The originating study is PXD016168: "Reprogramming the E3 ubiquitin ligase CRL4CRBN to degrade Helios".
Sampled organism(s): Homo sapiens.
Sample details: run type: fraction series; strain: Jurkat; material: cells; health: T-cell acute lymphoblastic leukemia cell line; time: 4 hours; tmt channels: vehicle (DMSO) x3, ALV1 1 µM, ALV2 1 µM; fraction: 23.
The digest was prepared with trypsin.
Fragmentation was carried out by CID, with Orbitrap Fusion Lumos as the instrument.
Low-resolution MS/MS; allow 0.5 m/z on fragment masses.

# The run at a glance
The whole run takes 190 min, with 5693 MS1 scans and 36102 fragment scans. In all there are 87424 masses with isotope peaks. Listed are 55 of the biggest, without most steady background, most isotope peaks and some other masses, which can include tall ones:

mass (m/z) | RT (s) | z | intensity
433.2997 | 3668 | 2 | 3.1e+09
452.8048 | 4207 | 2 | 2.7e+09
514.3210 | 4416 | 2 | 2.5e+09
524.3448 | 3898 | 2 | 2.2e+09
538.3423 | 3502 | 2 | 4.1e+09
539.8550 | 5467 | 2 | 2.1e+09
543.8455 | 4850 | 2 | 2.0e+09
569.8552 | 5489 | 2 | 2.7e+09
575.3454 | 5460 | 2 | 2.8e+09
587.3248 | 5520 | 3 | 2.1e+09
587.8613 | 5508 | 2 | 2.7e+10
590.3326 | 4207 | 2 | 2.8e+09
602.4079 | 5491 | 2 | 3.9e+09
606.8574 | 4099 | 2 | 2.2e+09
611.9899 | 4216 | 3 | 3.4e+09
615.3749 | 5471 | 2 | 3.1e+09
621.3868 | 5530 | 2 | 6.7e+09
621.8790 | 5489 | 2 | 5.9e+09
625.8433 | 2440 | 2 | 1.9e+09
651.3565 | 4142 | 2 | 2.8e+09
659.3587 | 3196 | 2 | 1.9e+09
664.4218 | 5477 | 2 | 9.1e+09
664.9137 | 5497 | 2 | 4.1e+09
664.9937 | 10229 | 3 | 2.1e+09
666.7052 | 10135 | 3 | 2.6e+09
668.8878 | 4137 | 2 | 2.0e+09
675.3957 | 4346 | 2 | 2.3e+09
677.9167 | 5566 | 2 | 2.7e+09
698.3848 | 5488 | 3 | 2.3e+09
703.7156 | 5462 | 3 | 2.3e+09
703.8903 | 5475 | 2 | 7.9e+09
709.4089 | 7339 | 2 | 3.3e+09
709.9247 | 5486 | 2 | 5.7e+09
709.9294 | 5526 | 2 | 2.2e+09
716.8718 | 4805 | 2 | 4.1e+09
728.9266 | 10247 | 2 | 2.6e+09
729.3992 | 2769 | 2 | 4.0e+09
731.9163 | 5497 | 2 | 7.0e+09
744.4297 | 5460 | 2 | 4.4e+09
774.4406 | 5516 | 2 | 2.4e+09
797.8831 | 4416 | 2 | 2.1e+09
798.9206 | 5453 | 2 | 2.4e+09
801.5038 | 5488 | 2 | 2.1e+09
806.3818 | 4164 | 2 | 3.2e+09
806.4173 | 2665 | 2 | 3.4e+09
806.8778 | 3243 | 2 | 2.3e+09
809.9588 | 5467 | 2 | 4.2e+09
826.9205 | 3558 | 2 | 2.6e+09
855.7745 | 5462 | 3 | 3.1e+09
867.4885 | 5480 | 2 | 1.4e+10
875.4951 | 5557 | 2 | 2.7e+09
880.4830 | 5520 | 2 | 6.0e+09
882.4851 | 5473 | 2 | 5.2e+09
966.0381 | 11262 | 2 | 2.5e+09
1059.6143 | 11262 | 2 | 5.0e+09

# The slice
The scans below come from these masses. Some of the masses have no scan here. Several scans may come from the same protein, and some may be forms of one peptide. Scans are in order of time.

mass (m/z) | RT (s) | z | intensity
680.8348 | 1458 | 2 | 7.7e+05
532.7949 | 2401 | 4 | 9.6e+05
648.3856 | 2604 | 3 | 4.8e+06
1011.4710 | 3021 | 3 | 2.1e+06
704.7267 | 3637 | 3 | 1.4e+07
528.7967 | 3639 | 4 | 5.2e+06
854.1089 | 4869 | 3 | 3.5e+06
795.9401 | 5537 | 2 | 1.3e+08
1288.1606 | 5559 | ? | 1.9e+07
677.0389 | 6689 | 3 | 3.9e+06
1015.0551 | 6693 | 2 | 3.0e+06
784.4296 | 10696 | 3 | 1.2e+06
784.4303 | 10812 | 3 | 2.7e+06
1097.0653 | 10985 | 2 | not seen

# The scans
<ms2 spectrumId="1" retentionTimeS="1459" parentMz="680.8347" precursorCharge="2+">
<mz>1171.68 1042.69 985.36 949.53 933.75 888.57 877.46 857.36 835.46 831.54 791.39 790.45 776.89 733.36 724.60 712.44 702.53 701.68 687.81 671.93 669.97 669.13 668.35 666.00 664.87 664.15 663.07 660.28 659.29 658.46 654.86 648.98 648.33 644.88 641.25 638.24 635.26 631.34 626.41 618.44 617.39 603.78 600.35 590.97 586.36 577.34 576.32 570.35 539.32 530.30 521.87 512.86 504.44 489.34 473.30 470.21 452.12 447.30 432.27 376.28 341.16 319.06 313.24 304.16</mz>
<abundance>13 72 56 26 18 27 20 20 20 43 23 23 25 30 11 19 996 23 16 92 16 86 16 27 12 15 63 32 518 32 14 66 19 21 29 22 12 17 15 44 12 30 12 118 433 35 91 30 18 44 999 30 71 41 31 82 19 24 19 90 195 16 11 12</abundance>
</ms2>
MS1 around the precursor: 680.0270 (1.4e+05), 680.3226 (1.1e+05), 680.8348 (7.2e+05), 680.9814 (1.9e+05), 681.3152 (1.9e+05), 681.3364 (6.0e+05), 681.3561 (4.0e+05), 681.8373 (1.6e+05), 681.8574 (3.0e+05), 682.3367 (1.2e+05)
Peak labels:
376.28 → y1 +K(tmt)
447.30 → y2 +A
504.44 → y3 +G
702.53 → y5 +PT
831.54 → y6 +E
888.57 → y7 +G
1042.69 → y9 +PG
521.87 → y9(2+)
586.36 → y10(2+) +E
473.30 → b4
530.30 → b5 +G
659.29 → b6 +E
985.36 → b10
641.25 → b6-H2O
671.93 → prec-H2O(2+)
660.28 → b6 M+1
Shortlist:
* (ac)-M(ox)EPGGEPTGAK(tmt) (firm)
From: Zinc finger protein 696 (ZNF696, Q9H7X3) (or a close relative)

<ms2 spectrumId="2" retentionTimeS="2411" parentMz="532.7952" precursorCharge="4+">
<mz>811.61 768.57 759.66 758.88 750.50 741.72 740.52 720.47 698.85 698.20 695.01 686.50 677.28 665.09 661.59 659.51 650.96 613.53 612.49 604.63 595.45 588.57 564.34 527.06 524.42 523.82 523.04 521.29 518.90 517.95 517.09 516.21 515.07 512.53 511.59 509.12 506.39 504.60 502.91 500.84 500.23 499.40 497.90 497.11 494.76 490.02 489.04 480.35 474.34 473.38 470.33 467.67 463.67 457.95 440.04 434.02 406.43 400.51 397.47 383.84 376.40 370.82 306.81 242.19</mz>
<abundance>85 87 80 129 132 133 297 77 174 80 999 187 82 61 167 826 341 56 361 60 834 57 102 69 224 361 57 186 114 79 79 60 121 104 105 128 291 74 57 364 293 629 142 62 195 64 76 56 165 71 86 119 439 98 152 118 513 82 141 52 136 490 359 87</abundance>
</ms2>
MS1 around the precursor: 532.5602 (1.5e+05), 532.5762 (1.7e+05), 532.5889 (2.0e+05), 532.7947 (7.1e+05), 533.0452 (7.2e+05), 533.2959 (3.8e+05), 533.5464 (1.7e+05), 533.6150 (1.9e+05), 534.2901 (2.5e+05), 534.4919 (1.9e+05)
Peak labels:
376.40 → y1 +K(tmt)
474.34 → y6(2+)
595.45 → y8(2+) +NQ
659.51 → y9(2+) +Q
695.01 → y10(2+) +A
463.67 → y10(3+)
758.88 → y11(2+) +Q
499.40 → b3 +(tmt)-AVV
612.49 → b4 +L
740.52 → b5 +Q
811.61 → b6 +A
470.33 → b7(2+) +Q
665.09 → b10(2+) +NQM(ox)
613.53 → b4 M+1
Shortlist:
* (tmt)-AVVLQAQNQM(ox)SEAHK(tmt) (firm)
From: Anaphase-promoting complex subunit 5 (ANAPC5, Q9UJX4)

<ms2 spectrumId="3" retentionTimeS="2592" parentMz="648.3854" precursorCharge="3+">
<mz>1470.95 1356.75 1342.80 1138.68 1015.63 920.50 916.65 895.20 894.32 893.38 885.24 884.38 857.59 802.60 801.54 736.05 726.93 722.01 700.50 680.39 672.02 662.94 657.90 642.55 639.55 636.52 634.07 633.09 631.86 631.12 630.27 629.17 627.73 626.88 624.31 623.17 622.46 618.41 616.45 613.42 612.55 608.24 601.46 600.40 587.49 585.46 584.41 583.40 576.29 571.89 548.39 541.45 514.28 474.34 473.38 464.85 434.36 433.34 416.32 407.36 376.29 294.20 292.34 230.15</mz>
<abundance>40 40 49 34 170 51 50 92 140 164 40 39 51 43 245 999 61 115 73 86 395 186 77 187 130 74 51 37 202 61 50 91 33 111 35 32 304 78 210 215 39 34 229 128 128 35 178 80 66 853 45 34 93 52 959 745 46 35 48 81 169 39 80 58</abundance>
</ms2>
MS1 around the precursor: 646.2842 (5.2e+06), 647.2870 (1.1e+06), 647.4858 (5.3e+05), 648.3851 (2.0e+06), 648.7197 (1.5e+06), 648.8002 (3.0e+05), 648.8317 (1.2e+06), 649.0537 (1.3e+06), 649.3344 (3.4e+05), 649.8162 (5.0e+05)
Peak labels:
376.29 → y1 +K(tmt)
473.38 → y2 +P
601.46 → y3 +Q
700.50 → y4 +V
801.54 → y5 +T
916.65 → y6 +D
1015.63 → y7 +V
1356.75 → y10 +PED
587.49 → b1 +(tmt)-K(tmt)
294.20 → b1(2+)
407.36 → b3(2+) +PE
464.85 → b4(2+) +D
514.28 → b5(2+) +V
571.89 → b6(2+) +D
622.46 → b7(2+) +T
1342.80 → b8 +V
672.02 → b8(2+)
1470.95 → b9 +Q
736.05 → b9(2+)
583.40 → y3-H2O
584.41 → y3-NH3
613.42 → b7-H2O(2+)
662.94 → b8-H2O(2+)
726.93 → b9-H2O(2+)
642.55 → prec-H2O(3+)
474.34 → y2 M+1
585.46 → y3-NH3 M+1
802.60 → y5 M+1
Shortlist:
* (tmt)-K(tmt)PEDVDTVQPK(tmt) (firm)
From: Zinc finger and BTB domain-containing protein 40 (ZBTB40, Q9NUA8)

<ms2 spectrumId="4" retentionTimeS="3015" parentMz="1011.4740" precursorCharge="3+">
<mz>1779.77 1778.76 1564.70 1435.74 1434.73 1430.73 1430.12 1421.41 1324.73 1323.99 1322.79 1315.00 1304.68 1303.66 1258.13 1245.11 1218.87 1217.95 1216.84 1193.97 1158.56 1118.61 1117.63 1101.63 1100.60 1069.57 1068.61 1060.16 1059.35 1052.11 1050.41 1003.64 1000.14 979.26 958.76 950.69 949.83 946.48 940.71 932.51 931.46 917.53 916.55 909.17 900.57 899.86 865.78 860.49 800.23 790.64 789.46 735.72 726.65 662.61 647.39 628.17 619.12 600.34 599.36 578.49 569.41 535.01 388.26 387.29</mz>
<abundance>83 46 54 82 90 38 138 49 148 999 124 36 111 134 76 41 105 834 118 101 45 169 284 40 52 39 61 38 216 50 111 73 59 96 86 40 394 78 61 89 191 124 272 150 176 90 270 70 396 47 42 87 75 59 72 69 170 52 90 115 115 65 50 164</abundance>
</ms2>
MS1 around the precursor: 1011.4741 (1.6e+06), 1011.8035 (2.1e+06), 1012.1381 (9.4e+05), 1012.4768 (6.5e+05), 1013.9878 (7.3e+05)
Peak labels:
647.39 → y5
916.55 → y8 +PTA
1003.64 → y9 +S
1117.63 → y10 +N
1216.84 → y11 +V
1303.66 → y12 +S
1434.73 → y13 +M
1778.76 → y16 +SQE
789.46 → b5
860.49 → b6 +A
931.46 → b7 +A
1068.61 → b8 +H
535.01 → b8(2+)
578.49 → b9(2+) +S
628.17 → b10(2+) +V
735.72 → b12(2+) +SQ
800.23 → b13(2+) +E
865.78 → b14(2+) +M
909.17 → b15(2+) +S
958.76 → b16(2+) +V
1059.35 → b18(2+) +NS
1193.97 → b21(2+) +PTA
1430.12 → b25(2+)
1100.60 → y10-NH3
949.83 → b16-H2O(2+)
917.53 → y8 M+1
932.51 → b7 M+1
1069.57 → b8 M+1
1101.63 → y10-NH3 M+1
1118.61 → y10 M+1
1304.68 → y12 M+1
1435.74 → y13 M+1
Shortlist:
* (tmt)-AETEEAAHSVSQEMSVNSPTAQESQR (firm)
From: Zinc finger and BTB domain-containing protein 40 (ZBTB40, Q9NUA8)

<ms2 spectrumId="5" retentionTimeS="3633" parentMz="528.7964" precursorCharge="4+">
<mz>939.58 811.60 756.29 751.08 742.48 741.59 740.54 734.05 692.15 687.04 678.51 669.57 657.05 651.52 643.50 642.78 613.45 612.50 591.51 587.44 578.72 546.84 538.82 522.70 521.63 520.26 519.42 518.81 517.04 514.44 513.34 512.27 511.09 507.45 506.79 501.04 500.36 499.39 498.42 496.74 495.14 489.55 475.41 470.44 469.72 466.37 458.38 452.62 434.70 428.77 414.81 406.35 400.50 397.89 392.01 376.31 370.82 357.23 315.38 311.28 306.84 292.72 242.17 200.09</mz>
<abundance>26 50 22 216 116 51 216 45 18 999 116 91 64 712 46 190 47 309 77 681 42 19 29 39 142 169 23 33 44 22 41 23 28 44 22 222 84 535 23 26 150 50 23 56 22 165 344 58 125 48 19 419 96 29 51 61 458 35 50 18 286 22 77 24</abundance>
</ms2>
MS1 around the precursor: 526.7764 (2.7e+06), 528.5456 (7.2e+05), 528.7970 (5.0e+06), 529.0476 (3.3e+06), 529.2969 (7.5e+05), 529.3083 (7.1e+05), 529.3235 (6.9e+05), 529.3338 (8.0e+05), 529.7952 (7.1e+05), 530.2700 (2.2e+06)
Relative to scan 2, the neutral mass is about 16.00 Da lighter. The peaks in common include that scan's b3, b4, b5, b6, b7(2+) and y1. Shifted by that mass, divided by the ion's charge: that scan's b10(2+) to 657.05, y6(2+) to 466.37, y8(2+) to 587.44, y9(2+) to 651.52, y10(2+) to 687.04.
Peak labels:
376.31 → y1 +K(tmt)
513.34 → y2 +H
466.37 → y6(2+)
587.44 → y8(2+) +NQ
651.52 → y9(2+) +Q
434.70 → y9(3+)
687.04 → y10(2+) +A
458.38 → y10(3+)
751.08 → y11(2+) +Q
501.04 → y11(3+)
400.50 → b2 +(tmt)-AV
499.39 → b3 +V
612.50 → b4 +L
306.84 → b4(2+)
740.54 → b5 +Q
370.82 → b5(2+)
811.60 → b6 +A
406.35 → b6(2+)
939.58 → b7 +Q
470.44 → b7(2+)
591.51 → b9(2+) +NQ
657.05 → b10(2+) +M
500.36 → b3 M+1
613.45 → b4 M+1
741.59 → b5 M+1
Shortlist:
* (tmt)-AVVLQAQNQMSEAHK(tmt) (firm)
From: Anaphase-promoting complex subunit 5 (ANAPC5, Q9UJX4)

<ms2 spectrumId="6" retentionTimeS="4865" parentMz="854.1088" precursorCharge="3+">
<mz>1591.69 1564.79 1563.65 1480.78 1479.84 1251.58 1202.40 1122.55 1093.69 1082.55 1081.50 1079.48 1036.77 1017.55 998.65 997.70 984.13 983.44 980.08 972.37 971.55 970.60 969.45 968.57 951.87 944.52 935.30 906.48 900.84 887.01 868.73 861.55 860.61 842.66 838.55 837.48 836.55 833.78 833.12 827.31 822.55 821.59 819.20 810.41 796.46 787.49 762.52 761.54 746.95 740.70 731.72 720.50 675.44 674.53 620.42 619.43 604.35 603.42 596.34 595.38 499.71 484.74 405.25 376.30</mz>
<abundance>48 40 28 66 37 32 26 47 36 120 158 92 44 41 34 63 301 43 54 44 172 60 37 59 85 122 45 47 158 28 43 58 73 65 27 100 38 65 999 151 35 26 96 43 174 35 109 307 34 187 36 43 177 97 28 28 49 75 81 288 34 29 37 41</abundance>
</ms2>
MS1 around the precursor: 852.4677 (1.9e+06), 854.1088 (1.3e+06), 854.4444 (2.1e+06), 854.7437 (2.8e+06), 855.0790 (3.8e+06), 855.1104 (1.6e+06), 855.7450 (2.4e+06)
Peak labels:
376.30 → y1 +K(tmt)
603.42 → y3 +NL
674.53 → y4 +A
761.54 → y5 +S
860.61 → y6 +V
997.70 → y7 +H
1479.84 → y12
740.70 → y12(2+)
595.38 → b3 +(tmt)-YSD
968.57 → b6 +PM(ox)E
1081.50 → b7 +I
746.95 → b11(2+)
1563.65 → b12 +A
900.84 → b14(2+) +HV
1036.77 → b17(2+) +SAN
970.60 → b16-H2O(2+)
596.34 → b3 M+1
762.52 → y5 M+1
969.45 → b6 M+1
998.65 → y7 M+1
1082.55 → b7 M+1
Shortlist:
* (tmt)-YSDPM(ox)EIPANEAHVSANLK(tmt) (firm)
From: Carbohydrate sulfotransferase 11 (CHST11, Q9NPF2)

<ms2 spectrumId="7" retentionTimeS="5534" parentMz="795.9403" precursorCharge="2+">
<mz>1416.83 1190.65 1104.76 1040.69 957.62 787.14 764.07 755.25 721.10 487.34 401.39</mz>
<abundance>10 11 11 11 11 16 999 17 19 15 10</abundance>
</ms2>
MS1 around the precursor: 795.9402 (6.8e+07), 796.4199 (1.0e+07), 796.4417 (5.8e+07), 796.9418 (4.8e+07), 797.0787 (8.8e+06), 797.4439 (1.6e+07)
Peak labels:
401.39 → y3 +LIR
957.62 → y9
487.34 → b2 +(tmt)-QE
1190.65 → b9
1416.83 → b11 +LI
Shortlist:
* (tmt)-QEM(ox)GGIVTELIR (good)
From: CD82 antigen (CD82, P27701)

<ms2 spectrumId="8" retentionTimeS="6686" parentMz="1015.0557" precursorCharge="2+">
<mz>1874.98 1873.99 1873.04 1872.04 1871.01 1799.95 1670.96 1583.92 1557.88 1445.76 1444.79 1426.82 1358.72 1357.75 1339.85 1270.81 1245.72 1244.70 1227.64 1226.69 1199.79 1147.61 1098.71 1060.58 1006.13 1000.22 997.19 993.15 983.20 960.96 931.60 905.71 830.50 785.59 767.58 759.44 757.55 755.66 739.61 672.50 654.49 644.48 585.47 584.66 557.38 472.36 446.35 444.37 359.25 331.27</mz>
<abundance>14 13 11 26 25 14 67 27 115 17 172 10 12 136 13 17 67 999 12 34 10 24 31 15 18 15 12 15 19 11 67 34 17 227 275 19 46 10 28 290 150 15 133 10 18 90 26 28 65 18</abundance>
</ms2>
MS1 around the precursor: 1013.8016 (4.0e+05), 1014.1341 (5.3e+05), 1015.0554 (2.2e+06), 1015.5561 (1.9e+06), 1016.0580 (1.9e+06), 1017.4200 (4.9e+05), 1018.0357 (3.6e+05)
Peak labels:
446.35 → y4
759.44 → y7 +SPE
931.60 → y9 +TA
1147.61 → y11 +SE
1244.70 → y12 +P
1357.75 → y13 +I
1444.79 → y14 +S
1557.88 → y15 +L
1670.96 → y16 +I
359.25 → b1 +(tmt)-E
472.36 → b2 +I
585.47 → b3 +L
785.59 → b5 +SI
1098.71 → b8 +PSE
1199.79 → b9 +T
1270.81 → b10 +A
1583.92 → b13 +SPE
1226.69 → y12-H2O
654.49 → b4-H2O
767.58 → b5-H2O
331.27 → a1
444.37 → a2
757.55 → a5
672.50 → b4 or y6
1245.72 → y12 M+1
1358.72 → y13 M+1
1445.76 → y14 M+1
Shortlist:
* (tmt)-EILSIPSETASPEASLR (firm)
From: Zinc finger and BTB domain-containing protein 40 (ZBTB40, Q9NUA8)

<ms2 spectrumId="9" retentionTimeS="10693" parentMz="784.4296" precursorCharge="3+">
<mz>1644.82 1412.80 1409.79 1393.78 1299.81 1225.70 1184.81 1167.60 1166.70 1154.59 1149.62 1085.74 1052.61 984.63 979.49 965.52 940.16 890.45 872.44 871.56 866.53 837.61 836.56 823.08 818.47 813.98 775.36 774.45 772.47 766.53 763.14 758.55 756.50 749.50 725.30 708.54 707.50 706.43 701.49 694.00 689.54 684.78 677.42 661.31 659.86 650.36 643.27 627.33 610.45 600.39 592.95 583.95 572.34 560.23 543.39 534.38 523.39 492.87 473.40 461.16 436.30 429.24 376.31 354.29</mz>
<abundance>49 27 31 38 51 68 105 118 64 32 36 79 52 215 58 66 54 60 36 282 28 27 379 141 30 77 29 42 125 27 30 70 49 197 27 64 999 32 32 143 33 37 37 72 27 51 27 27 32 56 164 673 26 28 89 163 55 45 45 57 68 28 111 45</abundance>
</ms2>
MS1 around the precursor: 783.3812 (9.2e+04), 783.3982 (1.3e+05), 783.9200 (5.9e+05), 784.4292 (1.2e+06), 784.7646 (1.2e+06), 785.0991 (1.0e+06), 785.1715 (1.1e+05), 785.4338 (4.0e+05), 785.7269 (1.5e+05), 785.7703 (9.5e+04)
Peak labels:
376.31 → y1 +K(tmt)
523.39 → y2 +F
610.45 → y3 +S
707.50 → y4 +P
354.29 → y4(2+)
836.56 → y5 +E
965.52 → y6 +E
1052.61 → y7 +S
1167.60 → y8 +D
600.39 → b4
701.49 → b5 +T
772.47 → b6 +A
871.56 → b7 +V
984.63 → b8 +L
1085.74 → b9 +T
543.39 → b9(2+)
1184.81 → b10 +V
592.95 → b10(2+)
1299.81 → b11 +D
650.36 → b11(2+)
694.00 → b12(2+) +S
758.55 → b13(2+) +E
1644.82 → b14 +E
823.08 → b14(2+)
689.54 → y4-H2O
818.47 → y5-H2O
1149.62 → y8-H2O
534.38 → b9-H2O(2+)
1166.70 → b10-H2O
583.95 → b10-H2O(2+)
749.50 → b13-H2O(2+)
813.98 → b14-H2O(2+)
979.49 → b17-H2O(2+)
708.54 → y4 M+1
837.61 → y5 M+1
872.44 → b7 M+1
Shortlist:
* (tmt)-EAGITAVLTVDSEEPSFK(tmt) (firm)
From: Dual specificity protein phosphatase 12 (DUSP12, Q9UNI6)

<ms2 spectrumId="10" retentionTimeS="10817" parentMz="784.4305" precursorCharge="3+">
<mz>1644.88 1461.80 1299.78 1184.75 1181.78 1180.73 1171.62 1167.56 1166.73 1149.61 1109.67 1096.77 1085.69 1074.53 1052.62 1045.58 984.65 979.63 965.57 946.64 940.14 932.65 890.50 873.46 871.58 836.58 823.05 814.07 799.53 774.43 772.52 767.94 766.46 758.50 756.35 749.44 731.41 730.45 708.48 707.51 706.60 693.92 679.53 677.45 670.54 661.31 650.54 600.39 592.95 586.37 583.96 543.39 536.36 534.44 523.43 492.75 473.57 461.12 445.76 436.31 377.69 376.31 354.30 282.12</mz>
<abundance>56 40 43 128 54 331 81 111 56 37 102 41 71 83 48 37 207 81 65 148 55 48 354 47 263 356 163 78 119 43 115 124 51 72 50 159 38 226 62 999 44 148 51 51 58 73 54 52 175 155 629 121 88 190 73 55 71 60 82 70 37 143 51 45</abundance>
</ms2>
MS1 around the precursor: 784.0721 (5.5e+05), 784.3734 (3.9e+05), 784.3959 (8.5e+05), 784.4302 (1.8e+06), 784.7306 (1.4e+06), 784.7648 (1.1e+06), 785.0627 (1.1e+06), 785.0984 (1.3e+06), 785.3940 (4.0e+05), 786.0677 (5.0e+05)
Same precursor as scan 9, but 2 min later. Shared peaks include scan 9's y1, y2, y4, y4(2+), y5, y6, y7 and y8.
Peak labels:
376.31 → y1 +K(tmt)
523.43 → y2 +F
707.51 → y4 +PS
354.30 → y4(2+)
836.58 → y5 +E
965.57 → y6 +E
1052.62 → y7 +S
1167.56 → y8 +D
600.39 → b4
772.52 → b6 +TA
871.58 → b7 +V
984.65 → b8 +L
1085.69 → b9 +T
543.39 → b9(2+)
1184.75 → b10 +V
592.95 → b10(2+)
1299.78 → b11 +D
650.54 → b11(2+)
693.92 → b12(2+) +S
758.50 → b13(2+) +E
1644.88 → b14 +E
823.05 → b14(2+)
1149.61 → y8-H2O
534.44 → b9-H2O(2+)
1166.73 → b10-H2O
583.96 → b10-H2O(2+)
749.44 → b13-H2O(2+)
814.07 → b14-H2O(2+)
979.63 → b17-H2O(2+)
708.48 → y4 M+1
Shortlist:
* (tmt)-EAGITAVLTVDSEEPSFK(tmt) (firm)
From: Dual specificity protein phosphatase 12 (DUSP12, Q9UNI6)

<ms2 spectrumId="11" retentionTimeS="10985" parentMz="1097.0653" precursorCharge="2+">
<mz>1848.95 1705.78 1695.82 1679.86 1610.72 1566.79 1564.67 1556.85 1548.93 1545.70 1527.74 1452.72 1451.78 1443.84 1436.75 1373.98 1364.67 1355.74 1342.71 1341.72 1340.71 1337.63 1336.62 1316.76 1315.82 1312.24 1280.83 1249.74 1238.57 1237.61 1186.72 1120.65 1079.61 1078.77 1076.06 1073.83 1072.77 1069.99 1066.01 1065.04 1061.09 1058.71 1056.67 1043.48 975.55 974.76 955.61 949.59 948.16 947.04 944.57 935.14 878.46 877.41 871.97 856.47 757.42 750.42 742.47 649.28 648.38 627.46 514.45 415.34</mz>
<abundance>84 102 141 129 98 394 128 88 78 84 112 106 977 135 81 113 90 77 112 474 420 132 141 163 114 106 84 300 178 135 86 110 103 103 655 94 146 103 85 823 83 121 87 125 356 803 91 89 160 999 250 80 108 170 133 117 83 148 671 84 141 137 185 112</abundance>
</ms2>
Peak labels:
750.42 → y6
1120.65 → y9 +LQE
1249.74 → y10 +E
1364.67 → y11 +D
1451.78 → y12 +S
1566.79 → y13 +N(deam)
1679.86 → y14 +L
415.34 → b2 +(tmt)-GQ
514.45 → b3 +V
627.46 → b4 +L
742.47 → b5 +N(deam)
944.57 → b7 +SD
1186.72 → b9 +EL
1443.84 → b11 +QE
1556.85 → b12 +L
1848.95 → b14 +YE
1548.93 → y13-H2O
1056.67 → b8-NH3
1452.72 → y12 M+1
Shortlist:
* (tmt)-GQVLN(deam)SDELQELYEGLR (firm)
From: Pyridoxal kinase (PDXK, O00764)

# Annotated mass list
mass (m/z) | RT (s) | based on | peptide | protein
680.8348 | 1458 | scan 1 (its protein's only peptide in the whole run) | (ac)-M(ox)EPGGEPTGAK(tmt) | ZNF696 (or a close relative) (rests on one peptide)
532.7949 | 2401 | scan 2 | (tmt)-AVVLQAQNQM(ox)SEAHK(tmt) | ANAPC5
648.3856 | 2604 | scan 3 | (tmt)-K(tmt)PEDVDTVQPK(tmt) | ZBTB40
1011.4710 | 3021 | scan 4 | (tmt)-AETEEAAHSVSQEMSVNSPTAQESQR | ZBTB40
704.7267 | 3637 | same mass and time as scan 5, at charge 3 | (tmt)-AVVLQAQNQMSEAHK(tmt) | ANAPC5
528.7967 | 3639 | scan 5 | (tmt)-AVVLQAQNQMSEAHK(tmt) | ANAPC5
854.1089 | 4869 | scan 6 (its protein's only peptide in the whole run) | (tmt)-YSDPM(ox)EIPANEAHVSANLK(tmt) | CHST11 (rests on one peptide)
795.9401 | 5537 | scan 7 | (tmt)-QEM(ox)GGIVTELIR | CD82
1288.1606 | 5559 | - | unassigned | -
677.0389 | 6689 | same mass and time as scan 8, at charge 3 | (tmt)-EILSIPSETASPEASLR | ZBTB40
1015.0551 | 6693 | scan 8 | (tmt)-EILSIPSETASPEASLR | ZBTB40
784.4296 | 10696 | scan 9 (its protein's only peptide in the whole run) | (tmt)-EAGITAVLTVDSEEPSFK(tmt) | DUSP12 (rests on one peptide)
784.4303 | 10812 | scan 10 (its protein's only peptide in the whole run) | (tmt)-EAGITAVLTVDSEEPSFK(tmt) | DUSP12 (rests on one peptide)
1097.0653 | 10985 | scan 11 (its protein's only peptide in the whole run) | (tmt)-GQVLN(deam)SDELQELYEGLR | PDXK (rests on one peptide)

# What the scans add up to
- Scans 3, 4 and 8: 3 peptides of Zinc finger and BTB domain-containing protein 40 (ZBTB40, Q9NUA8). These scans cover residues 173-198, 331-341 and 611-627 of its 1239 residues.